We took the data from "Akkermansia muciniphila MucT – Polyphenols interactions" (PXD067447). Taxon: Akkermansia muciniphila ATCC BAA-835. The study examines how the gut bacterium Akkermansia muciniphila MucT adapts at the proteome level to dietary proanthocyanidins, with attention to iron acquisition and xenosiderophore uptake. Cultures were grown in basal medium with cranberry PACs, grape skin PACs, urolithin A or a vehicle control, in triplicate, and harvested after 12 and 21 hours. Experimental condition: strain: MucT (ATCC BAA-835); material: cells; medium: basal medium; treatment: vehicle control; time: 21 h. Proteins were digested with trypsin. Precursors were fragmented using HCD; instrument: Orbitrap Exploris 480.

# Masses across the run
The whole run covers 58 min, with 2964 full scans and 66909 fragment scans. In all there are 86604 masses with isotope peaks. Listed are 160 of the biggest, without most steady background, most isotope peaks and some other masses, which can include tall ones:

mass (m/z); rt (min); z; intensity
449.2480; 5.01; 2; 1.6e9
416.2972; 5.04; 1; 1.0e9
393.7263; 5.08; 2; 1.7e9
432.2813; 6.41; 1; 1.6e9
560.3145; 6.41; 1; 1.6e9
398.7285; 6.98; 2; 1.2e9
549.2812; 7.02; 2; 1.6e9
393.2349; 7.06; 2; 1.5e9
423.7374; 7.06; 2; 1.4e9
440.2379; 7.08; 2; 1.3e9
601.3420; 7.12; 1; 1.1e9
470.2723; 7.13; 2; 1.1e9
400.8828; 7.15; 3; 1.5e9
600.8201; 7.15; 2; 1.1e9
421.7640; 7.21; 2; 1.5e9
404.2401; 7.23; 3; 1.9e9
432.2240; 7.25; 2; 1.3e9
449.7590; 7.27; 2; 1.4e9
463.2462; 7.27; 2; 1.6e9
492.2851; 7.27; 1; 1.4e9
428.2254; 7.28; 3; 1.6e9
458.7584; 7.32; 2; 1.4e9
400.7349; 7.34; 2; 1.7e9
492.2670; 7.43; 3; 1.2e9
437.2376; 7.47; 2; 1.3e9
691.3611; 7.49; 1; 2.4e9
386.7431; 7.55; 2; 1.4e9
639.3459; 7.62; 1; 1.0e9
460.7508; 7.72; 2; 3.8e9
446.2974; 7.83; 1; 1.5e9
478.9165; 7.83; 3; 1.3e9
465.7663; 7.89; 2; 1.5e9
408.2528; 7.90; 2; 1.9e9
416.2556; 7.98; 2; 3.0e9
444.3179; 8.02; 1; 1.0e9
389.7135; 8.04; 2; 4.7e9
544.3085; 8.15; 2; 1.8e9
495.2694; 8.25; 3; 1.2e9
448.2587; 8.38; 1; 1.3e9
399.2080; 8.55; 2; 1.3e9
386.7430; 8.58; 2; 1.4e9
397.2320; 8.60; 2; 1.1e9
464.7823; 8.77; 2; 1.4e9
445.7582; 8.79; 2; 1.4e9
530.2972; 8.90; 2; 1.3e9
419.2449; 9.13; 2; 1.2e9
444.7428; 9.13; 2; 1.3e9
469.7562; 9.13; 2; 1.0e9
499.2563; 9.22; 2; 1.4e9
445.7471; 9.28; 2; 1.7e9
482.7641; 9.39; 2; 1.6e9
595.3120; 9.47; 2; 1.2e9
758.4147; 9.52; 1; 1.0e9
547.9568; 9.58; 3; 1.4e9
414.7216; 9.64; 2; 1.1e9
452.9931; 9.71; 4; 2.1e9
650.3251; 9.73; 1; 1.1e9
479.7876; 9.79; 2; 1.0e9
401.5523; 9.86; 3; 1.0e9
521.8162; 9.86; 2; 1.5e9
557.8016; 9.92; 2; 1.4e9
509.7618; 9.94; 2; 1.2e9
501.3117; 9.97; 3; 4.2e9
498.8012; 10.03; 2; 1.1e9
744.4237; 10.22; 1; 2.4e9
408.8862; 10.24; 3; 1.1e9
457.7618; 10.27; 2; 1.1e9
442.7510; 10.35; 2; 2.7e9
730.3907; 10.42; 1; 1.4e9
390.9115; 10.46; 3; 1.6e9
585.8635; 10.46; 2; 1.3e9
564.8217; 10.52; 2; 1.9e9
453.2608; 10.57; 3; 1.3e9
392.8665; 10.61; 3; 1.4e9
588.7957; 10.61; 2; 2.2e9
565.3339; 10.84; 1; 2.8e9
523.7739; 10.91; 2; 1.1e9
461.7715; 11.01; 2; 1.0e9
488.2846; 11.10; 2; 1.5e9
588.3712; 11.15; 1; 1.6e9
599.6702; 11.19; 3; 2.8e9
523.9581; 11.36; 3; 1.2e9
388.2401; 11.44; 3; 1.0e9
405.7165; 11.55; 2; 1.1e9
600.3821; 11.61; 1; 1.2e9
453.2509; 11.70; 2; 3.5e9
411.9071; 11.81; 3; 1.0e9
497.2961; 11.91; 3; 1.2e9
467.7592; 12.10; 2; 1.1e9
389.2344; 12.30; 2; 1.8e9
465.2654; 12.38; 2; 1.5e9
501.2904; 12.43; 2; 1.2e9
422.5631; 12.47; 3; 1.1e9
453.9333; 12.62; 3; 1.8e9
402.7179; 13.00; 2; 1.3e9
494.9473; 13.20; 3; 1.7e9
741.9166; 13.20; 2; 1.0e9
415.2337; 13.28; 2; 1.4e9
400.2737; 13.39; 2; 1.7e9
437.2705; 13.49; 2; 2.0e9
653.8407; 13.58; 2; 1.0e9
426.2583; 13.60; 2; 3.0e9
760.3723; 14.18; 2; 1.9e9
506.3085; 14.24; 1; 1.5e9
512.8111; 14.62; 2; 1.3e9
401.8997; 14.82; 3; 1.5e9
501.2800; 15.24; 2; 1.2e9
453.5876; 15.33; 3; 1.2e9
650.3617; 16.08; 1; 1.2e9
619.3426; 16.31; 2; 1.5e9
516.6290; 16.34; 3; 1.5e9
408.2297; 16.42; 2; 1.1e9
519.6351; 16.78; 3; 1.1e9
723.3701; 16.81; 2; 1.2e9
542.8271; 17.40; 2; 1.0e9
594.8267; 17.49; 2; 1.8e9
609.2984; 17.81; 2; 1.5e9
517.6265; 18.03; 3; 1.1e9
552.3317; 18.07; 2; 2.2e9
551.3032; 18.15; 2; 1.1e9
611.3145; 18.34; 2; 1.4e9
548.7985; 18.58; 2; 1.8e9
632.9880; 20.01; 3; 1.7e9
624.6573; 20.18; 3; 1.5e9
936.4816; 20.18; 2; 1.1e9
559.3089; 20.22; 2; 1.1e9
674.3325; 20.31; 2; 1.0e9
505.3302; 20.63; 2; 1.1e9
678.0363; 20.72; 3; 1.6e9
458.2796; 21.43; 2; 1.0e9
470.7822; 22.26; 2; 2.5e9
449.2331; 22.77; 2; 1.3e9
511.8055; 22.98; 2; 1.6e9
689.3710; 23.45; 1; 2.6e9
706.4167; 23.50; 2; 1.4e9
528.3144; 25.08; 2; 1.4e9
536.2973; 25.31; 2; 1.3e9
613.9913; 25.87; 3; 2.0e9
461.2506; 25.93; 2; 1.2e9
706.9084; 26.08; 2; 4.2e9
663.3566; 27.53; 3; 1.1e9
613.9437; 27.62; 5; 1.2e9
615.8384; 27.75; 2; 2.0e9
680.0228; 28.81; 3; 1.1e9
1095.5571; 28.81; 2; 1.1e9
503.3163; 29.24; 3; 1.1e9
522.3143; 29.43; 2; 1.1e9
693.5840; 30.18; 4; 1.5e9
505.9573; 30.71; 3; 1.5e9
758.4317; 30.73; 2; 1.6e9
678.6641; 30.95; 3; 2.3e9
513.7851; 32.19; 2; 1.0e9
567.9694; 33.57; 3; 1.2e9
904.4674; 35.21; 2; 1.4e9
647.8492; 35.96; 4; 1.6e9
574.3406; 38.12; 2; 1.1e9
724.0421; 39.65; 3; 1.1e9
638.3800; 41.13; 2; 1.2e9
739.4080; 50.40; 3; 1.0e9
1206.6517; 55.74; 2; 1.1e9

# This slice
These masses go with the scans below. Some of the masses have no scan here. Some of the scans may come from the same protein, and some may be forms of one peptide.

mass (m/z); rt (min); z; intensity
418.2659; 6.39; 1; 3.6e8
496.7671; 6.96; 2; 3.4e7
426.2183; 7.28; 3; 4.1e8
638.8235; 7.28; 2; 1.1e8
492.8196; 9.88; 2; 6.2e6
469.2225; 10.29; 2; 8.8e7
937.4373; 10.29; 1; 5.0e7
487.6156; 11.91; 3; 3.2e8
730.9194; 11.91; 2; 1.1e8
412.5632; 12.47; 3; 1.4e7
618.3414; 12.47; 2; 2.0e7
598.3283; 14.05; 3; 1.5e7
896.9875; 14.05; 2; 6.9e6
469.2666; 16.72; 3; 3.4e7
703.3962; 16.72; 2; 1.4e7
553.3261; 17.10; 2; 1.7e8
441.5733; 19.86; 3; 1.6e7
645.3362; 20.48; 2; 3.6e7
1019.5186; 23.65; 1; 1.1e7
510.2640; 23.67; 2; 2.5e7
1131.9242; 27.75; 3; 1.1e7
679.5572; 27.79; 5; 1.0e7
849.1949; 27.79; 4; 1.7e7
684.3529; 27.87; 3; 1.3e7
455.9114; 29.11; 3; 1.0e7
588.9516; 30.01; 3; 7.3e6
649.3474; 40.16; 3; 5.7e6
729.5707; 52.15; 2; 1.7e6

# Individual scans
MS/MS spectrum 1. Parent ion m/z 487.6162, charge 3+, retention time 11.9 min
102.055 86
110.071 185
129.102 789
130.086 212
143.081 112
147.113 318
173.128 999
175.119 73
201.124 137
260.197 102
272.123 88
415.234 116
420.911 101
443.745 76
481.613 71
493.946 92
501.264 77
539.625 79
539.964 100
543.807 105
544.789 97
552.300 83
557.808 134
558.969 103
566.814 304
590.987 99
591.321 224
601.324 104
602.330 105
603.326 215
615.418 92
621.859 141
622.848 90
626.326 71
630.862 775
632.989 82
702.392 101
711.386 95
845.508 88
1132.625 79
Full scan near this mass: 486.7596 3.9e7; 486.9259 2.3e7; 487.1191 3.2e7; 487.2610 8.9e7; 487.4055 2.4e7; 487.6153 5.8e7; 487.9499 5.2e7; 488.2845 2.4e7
Fragment assignments: 147.113 is y1 +K, 260.197 is y2 +L, 615.418 is y5 +KNL, 845.508 is y7 +TE, 1132.625 is y10 +GTE, 566.814 is y10++, 630.862 is y11++ +K, 420.911 is y11+++, 201.124 is b2 +SI, 601.324 is b11++, 129.102 is y1-H2O, 130.086 is y1-NH3, 557.808 is y10-H2O++, 621.859 is y11-H2O++, 173.128 is a2, 481.613 is parent-H2O+++, 102.055 is imm E
Top hit: SIKGTETEKNLLK
Match confidence: confident, 99%

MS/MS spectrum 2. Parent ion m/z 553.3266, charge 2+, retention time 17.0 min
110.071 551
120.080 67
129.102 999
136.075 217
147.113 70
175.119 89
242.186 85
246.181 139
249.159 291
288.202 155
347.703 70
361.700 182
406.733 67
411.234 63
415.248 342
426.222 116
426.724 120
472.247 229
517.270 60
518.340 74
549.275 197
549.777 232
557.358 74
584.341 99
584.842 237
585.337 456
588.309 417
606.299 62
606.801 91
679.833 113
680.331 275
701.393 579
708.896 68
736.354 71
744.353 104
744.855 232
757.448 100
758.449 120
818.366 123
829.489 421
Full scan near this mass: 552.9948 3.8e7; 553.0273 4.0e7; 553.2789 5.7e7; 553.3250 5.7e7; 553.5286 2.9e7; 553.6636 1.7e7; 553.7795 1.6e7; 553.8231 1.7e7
Fragment assignments: 175.119 is y1 +R, 517.270 is y4 +ENV, 588.309 is y5 +A, 701.393 is y6 +L, 829.489 is y7 +K, 415.248 is y7++, 406.733 is y7-NH3++, 249.159 is a2, 136.075 is imm Y
Top hit: YLKLAENVR
Match confidence: fairly confident, 90%

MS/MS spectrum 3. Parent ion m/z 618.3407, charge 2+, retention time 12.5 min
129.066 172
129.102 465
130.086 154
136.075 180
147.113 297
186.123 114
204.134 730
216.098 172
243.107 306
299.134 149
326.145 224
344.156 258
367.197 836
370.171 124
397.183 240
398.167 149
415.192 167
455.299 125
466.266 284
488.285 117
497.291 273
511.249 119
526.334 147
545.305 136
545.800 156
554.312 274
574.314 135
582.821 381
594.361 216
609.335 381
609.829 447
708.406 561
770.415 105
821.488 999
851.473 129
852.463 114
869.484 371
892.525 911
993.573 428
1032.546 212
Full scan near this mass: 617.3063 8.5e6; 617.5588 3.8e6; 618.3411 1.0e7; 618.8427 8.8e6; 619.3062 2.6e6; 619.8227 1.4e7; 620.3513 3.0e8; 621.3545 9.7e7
Fragment assignments: 147.113 is y1 +K, 204.134 is y2 +G, 367.197 is y3 +Y, 466.266 is y4 +V, 594.361 is y5 +K, 708.406 is y6 +N, 821.488 is y7 +L, 892.525 is y8 +A, 993.573 is y9 +T, 497.291 is y9++, 554.312 is y10++ +N, 582.821 is y11++ +G, 129.066 is b2 +AG, 243.107 is b3 +N, 344.156 is b4 +T, 415.192 is b5 +A, 770.415 is b8 +LNK, 869.484 is b9 +V, 1032.546 is b10 +Y, 129.102 is y1-H2O, 130.086 is y1-NH3, 186.123 is y2-H2O, 488.285 is y9-H2O++, 545.305 is y10-H2O++, 545.800 is y10-NH3++, 574.314 is y11-NH3++, 326.145 is b4-H2O, 397.183 is b5-H2O, 398.167 is b5-NH3, 511.249 is b6-NH3, 851.473 is b9-H2O, 852.463 is b9-NH3, 609.335 is parent-H2O++, 609.829 is parent-NH3++, 216.098 is NT internal, 455.299 is LNKV internal, 136.075 is imm Y
Top hit: AGNTALNKVYGK
Match confidence: confident, 99%

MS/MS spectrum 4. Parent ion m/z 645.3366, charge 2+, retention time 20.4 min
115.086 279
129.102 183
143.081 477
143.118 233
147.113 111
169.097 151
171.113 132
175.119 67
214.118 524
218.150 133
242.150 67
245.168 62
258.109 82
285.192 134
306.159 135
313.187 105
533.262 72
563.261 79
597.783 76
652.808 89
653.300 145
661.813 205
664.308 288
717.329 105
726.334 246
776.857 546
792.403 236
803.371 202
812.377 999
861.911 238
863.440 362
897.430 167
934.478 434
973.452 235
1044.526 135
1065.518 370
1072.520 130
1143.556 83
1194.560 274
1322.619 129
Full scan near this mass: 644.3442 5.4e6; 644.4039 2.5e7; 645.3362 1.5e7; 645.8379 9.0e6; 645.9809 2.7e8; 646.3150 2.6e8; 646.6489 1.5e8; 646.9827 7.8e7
Fragment assignments: 147.113 is y1 +K, 218.150 is y2 +A, 973.452 is b8, 1072.520 is b9 +V, 1143.556 is b10 +A, 129.102 is y1-H2O, 1044.526 is a9
Top hit: NRYTYFAGVAK
Match confidence: fairly confident, 90%
Further peaks fit a co-eluting peptide: AAAVATEQEMAAKTQEMR, charge 3, m/z 645.98; its peaks: 143.081 is b2, 175.119 is y1, 214.118 is b3, 306.159 is y2, 313.187 is b4, 563.261 is y4, 664.308 is y5, 792.403 is y6, 863.440 is y7, 934.478 is y8, 1065.518 is y9, 1194.560 is y10, 1322.619 is y11

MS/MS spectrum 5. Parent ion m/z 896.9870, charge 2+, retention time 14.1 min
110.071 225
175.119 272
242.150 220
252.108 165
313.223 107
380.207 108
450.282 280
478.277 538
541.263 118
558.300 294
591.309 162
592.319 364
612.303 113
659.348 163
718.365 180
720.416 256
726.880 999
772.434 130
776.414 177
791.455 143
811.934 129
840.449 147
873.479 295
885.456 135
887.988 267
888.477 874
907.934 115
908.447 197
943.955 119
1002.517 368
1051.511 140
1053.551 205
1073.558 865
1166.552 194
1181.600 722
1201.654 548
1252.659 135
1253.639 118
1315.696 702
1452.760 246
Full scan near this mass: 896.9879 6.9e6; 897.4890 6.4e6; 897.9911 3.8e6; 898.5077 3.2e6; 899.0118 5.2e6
Fragment assignments: 175.119 is y1 +R, 659.348 is y6, 772.434 is y7 +L, 873.479 is y8 +T, 1002.517 is y9 +E, 1073.558 is y10 +A, 1201.654 is y11 +K, 1315.696 is y12 +N, 1452.760 is y13 +H, 726.880 is y13++, 776.414 is y14++ +V, 811.934 is y15++ +A, 840.449 is y16++ +G, 242.150 is b3 +LGA, 478.277 is b5 +VH, 592.319 is b6 +N, 720.416 is b7 +K, 791.455 is b8 +A, 718.365 is y13-NH3++, 450.282 is a5, 887.988 is parent-H2O++, 888.477 is parent-NH3++, 252.108 is HN internal, 380.207 is HNK internal, 110.071 is imm H
Top hit: LGAVHNKAETLNAGLER
Match confidence: confident, 99%

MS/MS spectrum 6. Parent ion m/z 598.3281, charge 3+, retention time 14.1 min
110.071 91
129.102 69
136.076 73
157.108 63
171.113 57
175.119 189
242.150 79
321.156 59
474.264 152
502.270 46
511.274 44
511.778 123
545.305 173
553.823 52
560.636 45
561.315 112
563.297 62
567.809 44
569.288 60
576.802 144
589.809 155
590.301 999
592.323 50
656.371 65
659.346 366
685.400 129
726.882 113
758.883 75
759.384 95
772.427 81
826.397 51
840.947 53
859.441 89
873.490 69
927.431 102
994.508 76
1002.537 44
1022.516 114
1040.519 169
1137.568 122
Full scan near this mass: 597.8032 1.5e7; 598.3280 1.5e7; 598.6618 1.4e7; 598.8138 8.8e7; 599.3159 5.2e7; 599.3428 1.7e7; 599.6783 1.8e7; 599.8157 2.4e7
The same neutral mass as scan 5, in a different charge state and at about the same time. The peaks in common include that scan's b3, b6, y1, y6, y7, y8 and y13++.
Fragment assignments: 175.119 is y1 +R, 474.264 is y4 +GLE, 545.305 is y5 +A, 659.346 is y6 +N, 772.427 is y7 +L, 873.490 is y8 +T, 726.882 is y13++, 560.636 is y16+++ +GAV, 171.113 is b2 +LG, 242.150 is b3 +A, 592.323 is b6 +VHN, 511.274 is b10++, 567.809 is b11++ +L, 157.108 is y1-H2O, 502.270 is b10-H2O++, 110.071 is imm H
Top hit: LGAVHNKAETLNAGLER
Match confidence: confident, 99%

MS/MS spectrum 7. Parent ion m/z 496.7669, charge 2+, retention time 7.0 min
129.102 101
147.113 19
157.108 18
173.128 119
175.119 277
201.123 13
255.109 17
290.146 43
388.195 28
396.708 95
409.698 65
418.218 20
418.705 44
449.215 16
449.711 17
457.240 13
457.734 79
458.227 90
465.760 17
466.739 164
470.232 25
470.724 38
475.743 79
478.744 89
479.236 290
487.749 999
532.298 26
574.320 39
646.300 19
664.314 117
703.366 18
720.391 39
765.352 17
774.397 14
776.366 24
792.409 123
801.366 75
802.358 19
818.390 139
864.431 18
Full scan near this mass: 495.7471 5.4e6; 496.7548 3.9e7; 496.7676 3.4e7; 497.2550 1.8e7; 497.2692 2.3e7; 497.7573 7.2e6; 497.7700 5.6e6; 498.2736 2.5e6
Against scan 1, the neutral mass is about 468.31 Da lighter. Recurring here: that scan's b2 and y1. Moved by the same mass, divided by the ion's charge: scan 1's y10 to 664.314 (y6 here), y11++ to 396.708 (y7++ here).
Fragment assignments: 147.113 is y1 +K, 664.314 is y6, 792.409 is y7 +K, 396.708 is y7++, 201.123 is b2 +SI, 129.102 is y1-H2O, 646.300 is y6-H2O, 774.397 is y7-H2O, 388.195 is y7-NH3++, 173.128 is a2
Top hit: SIKGTETEK
Match confidence: fairly confident, 90%

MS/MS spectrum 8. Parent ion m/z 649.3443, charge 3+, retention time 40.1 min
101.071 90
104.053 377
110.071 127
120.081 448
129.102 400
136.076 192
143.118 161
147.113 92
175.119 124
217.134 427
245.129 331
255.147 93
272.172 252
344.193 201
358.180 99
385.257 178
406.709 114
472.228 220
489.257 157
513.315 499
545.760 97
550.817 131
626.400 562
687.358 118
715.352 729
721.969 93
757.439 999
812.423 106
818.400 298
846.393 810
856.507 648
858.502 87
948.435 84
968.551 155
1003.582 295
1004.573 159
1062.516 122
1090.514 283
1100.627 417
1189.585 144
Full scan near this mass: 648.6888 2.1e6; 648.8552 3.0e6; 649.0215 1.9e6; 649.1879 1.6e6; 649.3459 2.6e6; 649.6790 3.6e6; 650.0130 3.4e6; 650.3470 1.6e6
Fragment assignments: 175.119 is y1 +R, 272.172 is y2 +P, 385.257 is y3 +L, 513.315 is y4 +Q, 626.400 is y5 +I, 757.439 is y6 +M, 856.507 is y7 +V, 1003.582 is y8 +F, 1100.627 is y9 +P, 550.817 is y9++, 489.257 is b4, 715.352 is b6 +PE, 358.180 is b6++, 846.393 is b7 +M, 472.228 is b8++ +P, 1090.514 is b9 +F, 545.760 is b9++, 1189.585 is b10 +V, 255.147 is y2-NH3, 687.358 is a6, 818.400 is a7, 1062.516 is a9, 217.134 is PF-CO internal, 245.129 is PF internal, 101.071 is imm Q, 104.053 is imm M, 120.081 is imm F
Top hit: AFRNPEMPFVMIQLPR
Match confidence: confident, 99%

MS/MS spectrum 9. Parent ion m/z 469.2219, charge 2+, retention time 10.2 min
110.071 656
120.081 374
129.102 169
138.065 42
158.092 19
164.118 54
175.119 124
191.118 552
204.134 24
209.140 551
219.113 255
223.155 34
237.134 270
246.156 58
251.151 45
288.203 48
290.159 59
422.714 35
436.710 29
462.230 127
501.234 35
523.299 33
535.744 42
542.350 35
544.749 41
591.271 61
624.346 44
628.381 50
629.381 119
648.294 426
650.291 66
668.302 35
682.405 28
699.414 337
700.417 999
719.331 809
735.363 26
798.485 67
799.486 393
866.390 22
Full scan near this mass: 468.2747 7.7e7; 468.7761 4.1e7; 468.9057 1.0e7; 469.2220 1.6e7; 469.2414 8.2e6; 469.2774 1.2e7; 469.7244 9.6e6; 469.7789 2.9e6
Fragment assignments: 175.119 is y1 +R, 246.156 is y2 +A, 462.230 is y4 +SE, 591.271 is y5 +E, 648.294 is y6 +G, 719.331 is y7 +A, 219.113 is b2 +AF, 158.092 is y1-NH3, 191.118 is a2, 120.081 is imm F
Top hit: AFAGESEAR
Match confidence: confident, 99%

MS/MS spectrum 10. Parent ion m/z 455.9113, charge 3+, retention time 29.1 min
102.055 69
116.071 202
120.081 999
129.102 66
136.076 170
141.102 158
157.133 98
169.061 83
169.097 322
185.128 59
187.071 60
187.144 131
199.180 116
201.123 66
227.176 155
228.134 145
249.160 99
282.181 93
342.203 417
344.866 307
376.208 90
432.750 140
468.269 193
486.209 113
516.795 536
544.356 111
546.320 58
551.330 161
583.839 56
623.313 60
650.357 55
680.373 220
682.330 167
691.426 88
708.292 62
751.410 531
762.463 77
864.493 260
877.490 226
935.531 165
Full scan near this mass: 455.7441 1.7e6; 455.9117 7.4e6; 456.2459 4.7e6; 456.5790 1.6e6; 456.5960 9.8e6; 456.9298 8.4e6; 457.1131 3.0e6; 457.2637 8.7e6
Fragment assignments: 551.330 is y4, 680.373 is y5 +E, 751.410 is y6 +A, 376.208 is y6++, 864.493 is y7 +I, 432.750 is y7++, 935.531 is y8 +A, 468.269 is y8++, 516.795 is y9++ +P, 344.866 is y9+++, 187.071 is b2 +EG, 129.102 is y1-H2O, 169.061 is b2-H2O, 102.055 is a1, 141.102 is PA-CO internal, 157.133 is AI-CO internal, 169.097 is PA internal, 185.128 is AI internal, 282.181 is PAI internal, 120.081 is imm F
Top hit: EGFPAIAETFRK
Match confidence: confident, 99%
Further peaks fit a co-eluting peptide: LYTIDAFAVARK, charge 3, m/z 456.60; its peaks: 544.356 is y5, 691.426 is y6, 762.463 is y7, 877.490 is y8

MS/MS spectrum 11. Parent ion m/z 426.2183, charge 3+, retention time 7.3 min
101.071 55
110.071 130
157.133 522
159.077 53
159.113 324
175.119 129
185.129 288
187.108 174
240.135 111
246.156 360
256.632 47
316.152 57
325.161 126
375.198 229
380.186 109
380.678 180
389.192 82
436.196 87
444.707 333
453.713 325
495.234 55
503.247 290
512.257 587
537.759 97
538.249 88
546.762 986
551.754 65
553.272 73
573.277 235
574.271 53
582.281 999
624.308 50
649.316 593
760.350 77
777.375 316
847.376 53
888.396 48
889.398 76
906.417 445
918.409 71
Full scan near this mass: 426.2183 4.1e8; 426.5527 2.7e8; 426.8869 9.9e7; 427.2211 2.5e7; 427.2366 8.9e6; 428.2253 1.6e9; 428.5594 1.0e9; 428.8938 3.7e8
Fragment assignments: 175.119 is y1 +R, 246.156 is y2 +A, 375.198 is y3 +E, 512.257 is y4 +H, 256.632 is y4++, 649.316 is y5 +H, 325.161 is y5++, 777.375 is y6 +Q, 389.192 is y6++, 906.417 is y7 +E, 453.713 is y7++, 503.247 is y8++ +V, 546.762 is y9++ +S, 582.281 is y10++ +A, 185.129 is b2 +IA, 495.234 is y4-NH3, 760.350 is y6-NH3, 380.186 is y6-H2O++, 380.678 is y6-NH3++, 889.398 is y7-NH3, 444.707 is y7-H2O++, 537.759 is y9-H2O++, 538.249 is y9-NH3++, 573.277 is y10-H2O++, 157.133 is a2, 159.077 is AS internal, 159.113 is SV-CO internal, 187.108 is SV internal, 316.152 is SVE internal, 101.071 is imm Q, 110.071 is imm H
Top hit: IASVEQHHEAR
Match confidence: confident, 99%

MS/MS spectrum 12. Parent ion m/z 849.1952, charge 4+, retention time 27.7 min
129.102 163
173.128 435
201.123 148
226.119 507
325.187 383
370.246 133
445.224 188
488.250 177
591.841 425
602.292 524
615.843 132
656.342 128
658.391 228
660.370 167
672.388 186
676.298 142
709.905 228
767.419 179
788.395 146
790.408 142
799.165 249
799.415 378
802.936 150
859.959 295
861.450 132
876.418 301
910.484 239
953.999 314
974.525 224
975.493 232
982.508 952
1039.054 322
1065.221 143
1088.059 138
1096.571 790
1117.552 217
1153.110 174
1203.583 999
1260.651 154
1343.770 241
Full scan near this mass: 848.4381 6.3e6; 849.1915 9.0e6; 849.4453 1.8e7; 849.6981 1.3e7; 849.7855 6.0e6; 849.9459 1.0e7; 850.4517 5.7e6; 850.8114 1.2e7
Fragment assignments: 591.841 is y10++, 660.370 is y11++ +H, 709.905 is y12++ +V, 767.419 is y13++ +D, 802.936 is y14++ +A, 859.959 is y15++ +N, 910.484 is y16++ +T, 953.999 is y17++ +S, 982.508 is y18++ +G, 1039.054 is y19++ +L, 1096.571 is y20++ +D, 1153.110 is y21++ +I, 1260.651 is y23++ +NT, 1065.221 is y29+++, 799.165 is y29++++, 201.123 is b2 +TV, 1088.059 is y20-NH3++, 173.128 is a2, 226.119 is PQ internal, 325.187 is VPQ internal, 488.250 is PQVY internal, 799.415 is y29++++ iso1
Top hit: TVPQVYSVNTIDLGSTNADVHPPFKRPVGER
Match confidence: confident, 99%
Further peaks fit a co-eluting peptide: IADAQKYALKAGIPMVTVNDSGGAR, charge 3, m/z 849.45; its peaks: 676.298 is y7, 790.408 is b7, 861.450 is b8, 876.418 is y9, 974.525 is b9, 975.493 is y10, 1203.583 is y12, 1343.770 is b13

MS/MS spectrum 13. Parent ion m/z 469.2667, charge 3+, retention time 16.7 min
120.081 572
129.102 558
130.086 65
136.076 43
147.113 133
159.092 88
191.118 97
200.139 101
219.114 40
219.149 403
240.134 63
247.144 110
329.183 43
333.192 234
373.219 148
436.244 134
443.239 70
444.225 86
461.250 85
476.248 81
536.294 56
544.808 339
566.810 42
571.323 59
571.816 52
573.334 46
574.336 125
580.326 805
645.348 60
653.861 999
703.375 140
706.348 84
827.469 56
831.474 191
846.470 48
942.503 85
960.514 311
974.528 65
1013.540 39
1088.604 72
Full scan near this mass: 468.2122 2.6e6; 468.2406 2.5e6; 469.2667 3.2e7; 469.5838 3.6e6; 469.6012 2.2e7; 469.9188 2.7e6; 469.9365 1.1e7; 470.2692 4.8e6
Fragment assignments: 147.113 is y1 +K, 333.192 is y2 +W, 461.250 is y3 +Q, 574.336 is y4 +I, 703.375 is y5 +E, 831.474 is y6 +K, 960.514 is y7 +E, 1088.604 is y8 +K, 544.808 is y8++, 580.326 is y9++ +A, 653.861 is y10++ +F, 436.244 is y10+++, 247.144 is b2 +VF, 129.102 is y1-H2O, 130.086 is y1-NH3, 443.239 is y3-H2O, 444.225 is y3-NH3, 942.503 is y7-H2O, 536.294 is y8-NH3++, 571.323 is y9-H2O++, 571.816 is y9-NH3++, 645.348 is y10-NH3++, 219.149 is a2, 191.118 is FA-CO internal, 200.139 is AK internal, 219.114 is FA internal, 329.183 is AKE internal, 476.248 is FAKE internal, 120.081 is imm F, 159.092 is imm W
Top hit: VFAKEKEIQWK
Match confidence: confident, 99%

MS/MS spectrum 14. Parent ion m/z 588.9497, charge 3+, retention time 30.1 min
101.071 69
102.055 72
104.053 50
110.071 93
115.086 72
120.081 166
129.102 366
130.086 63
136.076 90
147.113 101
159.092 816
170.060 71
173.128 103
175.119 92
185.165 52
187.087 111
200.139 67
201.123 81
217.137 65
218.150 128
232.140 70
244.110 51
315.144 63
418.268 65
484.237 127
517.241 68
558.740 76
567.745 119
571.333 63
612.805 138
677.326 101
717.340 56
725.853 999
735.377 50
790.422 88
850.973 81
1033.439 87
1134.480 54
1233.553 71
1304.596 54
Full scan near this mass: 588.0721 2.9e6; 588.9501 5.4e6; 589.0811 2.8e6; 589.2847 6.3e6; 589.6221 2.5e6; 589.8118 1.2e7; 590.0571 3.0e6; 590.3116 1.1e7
Fragment assignments: 147.113 is y1 +K, 218.150 is y2 +A, 418.268 is y4 +TV, 612.805 is y10++, 677.326 is y11++ +E, 725.853 is y12++ +P, 484.237 is y12+++, 315.144 is b3 +AGW, 129.102 is y1-H2O, 130.086 is y1-NH3, 200.139 is y2-H2O, 201.123 is y2-NH3, 717.340 is y12-NH3++, 101.071 is a2, 244.110 is GW internal, 102.055 is imm E, 104.053 is imm M, 120.081 is imm F, 159.092 is imm W
Top hit: AGWPEFREMQDTVAK
Match confidence: fairly confident, 90%

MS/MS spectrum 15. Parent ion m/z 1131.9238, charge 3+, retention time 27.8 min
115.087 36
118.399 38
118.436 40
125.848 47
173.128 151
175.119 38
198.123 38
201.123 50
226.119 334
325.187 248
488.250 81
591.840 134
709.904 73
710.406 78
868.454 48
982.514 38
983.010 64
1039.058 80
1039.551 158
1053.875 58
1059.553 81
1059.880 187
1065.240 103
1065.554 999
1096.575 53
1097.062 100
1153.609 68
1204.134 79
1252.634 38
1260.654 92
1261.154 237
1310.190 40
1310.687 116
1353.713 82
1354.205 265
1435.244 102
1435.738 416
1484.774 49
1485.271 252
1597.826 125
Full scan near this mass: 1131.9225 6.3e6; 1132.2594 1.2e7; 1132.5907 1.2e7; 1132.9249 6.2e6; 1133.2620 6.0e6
The same neutral mass as scan 12, in a different charge state and at about the same time. The peaks in common include scan 12's b2, y10++, y12++, y18++, y19++, y20++ and y23++.
Fragment assignments: 175.119 is y1 +R, 591.840 is y10++, 709.904 is y12++ +VH, 982.514 is y18++, 1039.058 is y19++ +L, 1096.575 is y20++ +D, 1260.654 is y23++ +NTI, 1310.190 is y24++ +V, 1353.713 is y25++ +S, 1435.244 is y26++ +Y, 1484.774 is y27++ +V, 201.123 is b2 +TV, 173.128 is a2, 710.406 is y12++ iso1, 983.010 is y18++ iso1, 1039.551 is y19++ iso1, 1261.154 is y23++ iso1, 1310.687 is y24++ iso1
Top hit: TVPQVYSVNTIDLGSTNADVHPPFKRPVGER
Match confidence: fairly confident, 90%

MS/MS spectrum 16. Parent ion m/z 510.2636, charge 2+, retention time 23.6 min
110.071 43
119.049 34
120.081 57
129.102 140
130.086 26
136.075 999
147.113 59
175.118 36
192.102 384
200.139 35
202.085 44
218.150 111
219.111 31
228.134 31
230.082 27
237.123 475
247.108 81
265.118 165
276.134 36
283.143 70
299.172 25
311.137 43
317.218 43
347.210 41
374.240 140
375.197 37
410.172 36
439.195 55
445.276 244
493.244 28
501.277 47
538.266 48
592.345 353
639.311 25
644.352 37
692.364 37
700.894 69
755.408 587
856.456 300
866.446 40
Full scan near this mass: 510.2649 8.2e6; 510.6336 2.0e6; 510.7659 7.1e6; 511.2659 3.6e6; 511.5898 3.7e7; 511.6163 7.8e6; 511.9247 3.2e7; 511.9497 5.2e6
Fragment assignments: 147.113 is y1 +K, 218.150 is y2 +A, 317.218 is y3 +V, 374.240 is y4 +G, 445.276 is y5 +A, 592.345 is y6 +F, 755.408 is y7 +Y, 856.456 is y8 +T, 265.118 is b2 +YT, 129.102 is y1-H2O, 130.086 is y1-NH3, 200.139 is y2-H2O, 247.108 is b2-H2O, 410.172 is b3-H2O, 237.123 is a2, 219.111 is FA internal, 228.134 is AGV internal, 276.134 is FAG internal, 283.143 is YF-CO internal, 299.172 is AGVA internal, 311.137 is YF internal, 439.195 is YFAG internal, 120.081 is imm F, 136.075 is imm Y
Top hit: YTYFAGVAK
Match confidence: confident, 99%

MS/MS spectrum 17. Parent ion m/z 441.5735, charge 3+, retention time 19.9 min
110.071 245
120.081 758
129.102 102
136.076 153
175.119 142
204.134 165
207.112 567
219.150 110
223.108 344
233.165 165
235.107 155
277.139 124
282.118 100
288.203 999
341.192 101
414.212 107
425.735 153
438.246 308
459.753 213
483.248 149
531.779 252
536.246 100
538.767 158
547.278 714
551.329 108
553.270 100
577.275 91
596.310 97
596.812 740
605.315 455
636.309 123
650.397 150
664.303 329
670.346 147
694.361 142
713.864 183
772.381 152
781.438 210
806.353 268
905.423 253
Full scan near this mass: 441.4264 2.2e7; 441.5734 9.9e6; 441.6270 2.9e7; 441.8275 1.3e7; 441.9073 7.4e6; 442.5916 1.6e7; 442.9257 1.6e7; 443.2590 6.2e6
Fragment assignments: 204.134 is y2 +GK, 341.192 is y3 +H, 438.246 is y4 +P, 551.329 is y5 +L, 650.397 is y6 +V, 781.438 is y7 +M, 459.753 is y8++ +H, 531.779 is y10++ +GS, 605.315 is y11++ +F, 772.381 is b7, 129.102 is y1-H2O, 596.310 is y11-H2O++, 233.165 is a2, 282.118 is GSH internal, 110.071 is imm H, 120.081 is imm F
Top hit: IFGSHMVLPHGK
Match confidence: confident, 99%

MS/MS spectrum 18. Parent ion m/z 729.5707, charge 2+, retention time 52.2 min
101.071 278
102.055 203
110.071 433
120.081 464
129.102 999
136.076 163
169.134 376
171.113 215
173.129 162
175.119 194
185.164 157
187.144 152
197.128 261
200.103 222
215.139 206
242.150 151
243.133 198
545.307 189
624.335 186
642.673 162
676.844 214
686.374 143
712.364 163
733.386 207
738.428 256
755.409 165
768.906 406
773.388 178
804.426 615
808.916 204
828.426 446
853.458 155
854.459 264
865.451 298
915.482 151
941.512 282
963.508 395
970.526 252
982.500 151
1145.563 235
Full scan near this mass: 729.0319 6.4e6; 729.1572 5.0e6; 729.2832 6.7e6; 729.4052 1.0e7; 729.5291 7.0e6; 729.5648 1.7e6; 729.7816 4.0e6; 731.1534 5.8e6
Fragment assignments: none made
Top hit: no confident match

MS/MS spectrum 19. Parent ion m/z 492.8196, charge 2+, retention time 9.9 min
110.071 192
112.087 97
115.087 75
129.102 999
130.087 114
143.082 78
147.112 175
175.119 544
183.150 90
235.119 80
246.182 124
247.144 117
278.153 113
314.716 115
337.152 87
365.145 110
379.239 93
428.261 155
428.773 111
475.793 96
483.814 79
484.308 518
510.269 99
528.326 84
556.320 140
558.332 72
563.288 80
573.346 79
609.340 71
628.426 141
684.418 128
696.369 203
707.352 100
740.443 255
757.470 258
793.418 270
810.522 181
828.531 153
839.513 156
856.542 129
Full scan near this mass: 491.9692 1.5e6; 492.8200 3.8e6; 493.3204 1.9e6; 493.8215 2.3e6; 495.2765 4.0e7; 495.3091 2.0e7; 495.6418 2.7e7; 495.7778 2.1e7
Fragment assignments: 175.119 is y1 +R, 628.426 is y5, 314.716 is y5++, 757.470 is y6 +E, 379.239 is y6++, 856.542 is y7 +V, 428.773 is y7++, 810.522 is b7, 740.443 is y6-NH3, 839.513 is y7-NH3, 483.814 is parent-H2O++, 484.308 is parent-NH3++, 112.087 is imm R-NH3
Top hit: KVEALIRR
Match confidence: confident, 99%

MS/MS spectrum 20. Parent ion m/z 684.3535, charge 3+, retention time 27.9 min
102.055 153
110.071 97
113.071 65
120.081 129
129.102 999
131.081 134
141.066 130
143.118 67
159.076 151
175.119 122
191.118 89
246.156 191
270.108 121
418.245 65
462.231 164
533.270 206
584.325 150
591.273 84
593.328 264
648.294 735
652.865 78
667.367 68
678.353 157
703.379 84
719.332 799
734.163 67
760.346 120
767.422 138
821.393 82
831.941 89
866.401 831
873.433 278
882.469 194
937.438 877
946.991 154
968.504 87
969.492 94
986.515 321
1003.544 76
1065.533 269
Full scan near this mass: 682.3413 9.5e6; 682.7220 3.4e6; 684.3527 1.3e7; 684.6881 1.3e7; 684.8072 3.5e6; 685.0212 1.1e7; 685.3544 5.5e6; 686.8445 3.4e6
Compared with scan 9, the neutral mass is about 1113.61 Da heavier. Shared peaks include that scan's y1, y2, y4, y5, y6 and y7.
Fragment assignments: 175.119 is y1 +R, 246.156 is y2 +A, 462.231 is y4 +SE, 591.273 is y5 +E, 648.294 is y6 +G, 719.332 is y7 +A, 866.401 is y8 +F, 937.438 is y9 +A, 1065.533 is y10 +K, 533.270 is y10++, 703.379 is y13++ +NLL, 767.422 is y14++ +K, 831.941 is y15++ +E, 882.469 is y16++ +T, 946.991 is y17++ +E, 159.076 is b2 +GT, 760.346 is b7, 873.433 is b8 +L, 986.515 is b9 +L, 593.328 is b11++ +KA, 141.066 is b2-H2O, 270.108 is b3-H2O, 968.504 is b9-H2O, 969.492 is b9-NH3, 584.325 is b11-H2O++, 131.081 is a2, 678.353 is parent-H2O+++, 418.245 is KAFA internal, 102.055 is imm E, 120.081 is imm F
Top hit: GTETEKNLLKAFAGESEAR
Match confidence: confident, 99%

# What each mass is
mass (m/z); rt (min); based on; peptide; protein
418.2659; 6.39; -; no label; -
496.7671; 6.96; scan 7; SIKGTETEK; Rubrerythrin (B2UPB0)
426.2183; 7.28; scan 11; IASVEQHHEAR; Rubrerythrin (B2UPB0)
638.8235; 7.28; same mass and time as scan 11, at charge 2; IASVEQHHEAR; Rubrerythrin (B2UPB0)
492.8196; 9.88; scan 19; KVEALIRR; nadD
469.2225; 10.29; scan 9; AFAGESEAR; Rubrerythrin (B2UPB0)
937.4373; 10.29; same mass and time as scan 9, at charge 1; AFAGESEAR; Rubrerythrin (B2UPB0)
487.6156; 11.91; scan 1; SIKGTETEKNLLK; Rubrerythrin (B2UPB0)
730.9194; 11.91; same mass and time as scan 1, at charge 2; SIKGTETEKNLLK; Rubrerythrin (B2UPB0)
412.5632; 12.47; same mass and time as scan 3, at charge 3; AGNTALNKVYGK; Sialate O-acetylesterase domain-containing protein (B2UNI0)
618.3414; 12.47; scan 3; AGNTALNKVYGK; Sialate O-acetylesterase domain-containing protein (B2UNI0)
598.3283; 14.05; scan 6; LGAVHNKAETLNAGLER; ABC transporter related (B2ULV7)
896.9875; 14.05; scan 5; LGAVHNKAETLNAGLER; ABC transporter related (B2ULV7)
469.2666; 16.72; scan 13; VFAKEKEIQWK; Rubrerythrin (B2UPB0)
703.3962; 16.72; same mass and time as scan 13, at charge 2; VFAKEKEIQWK; Rubrerythrin (B2UPB0)
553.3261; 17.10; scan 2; YLKLAENVR; Rubrerythrin (B2UPB0)
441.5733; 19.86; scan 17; IFGSHMVLPHGK; Sialate O-acetylesterase domain-containing protein (B2UNI0)
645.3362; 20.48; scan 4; NRYTYFAGVAK; Rubrerythrin (B2UPB0)
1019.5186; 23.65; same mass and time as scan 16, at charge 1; YTYFAGVAK; Rubrerythrin (B2UPB0)
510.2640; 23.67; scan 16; YTYFAGVAK; Rubrerythrin (B2UPB0)
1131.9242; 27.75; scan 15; TVPQVYSVNTIDLGSTNADVHPPFKRPVGER; Sialate O-acetylesterase domain-containing protein (B2UNI0)
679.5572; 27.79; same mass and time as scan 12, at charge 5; TVPQVYSVNTIDLGSTNADVHPPFKRPVGER; Sialate O-acetylesterase domain-containing protein (B2UNI0)
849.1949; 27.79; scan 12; TVPQVYSVNTIDLGSTNADVHPPFKRPVGER; Sialate O-acetylesterase domain-containing protein (B2UNI0)
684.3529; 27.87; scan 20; GTETEKNLLKAFAGESEAR; Rubrerythrin (B2UPB0)
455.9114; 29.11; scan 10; EGFPAIAETFRK; Rubrerythrin (B2UPB0)
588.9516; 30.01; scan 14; AGWPEFREMQDTVAK; Sialate O-acetylesterase domain-containing protein (B2UNI0)
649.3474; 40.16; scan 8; AFRNPEMPFVMIQLPR; Sialate O-acetylesterase domain-containing protein (B2UNI0)
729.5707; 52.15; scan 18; no label; -

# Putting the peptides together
- Scans 1, 2, 4, 7, 9, 10, 11, 13, 16 and 20: 10 peptides of Rubrerythrin (Amuc_2072, B2UPB0). These scans cover residues 3-35, 112-143 and 147-157 of its 191 residues.
- Scans 3, 8, 12, 14, 15 and 17: 5 peptides of Sialate O-acetylesterase domain-containing protein (Amuc_0454, B2UNI0). These scans cover residues 28-39, 320-335 and 344-401 of its 512 residues.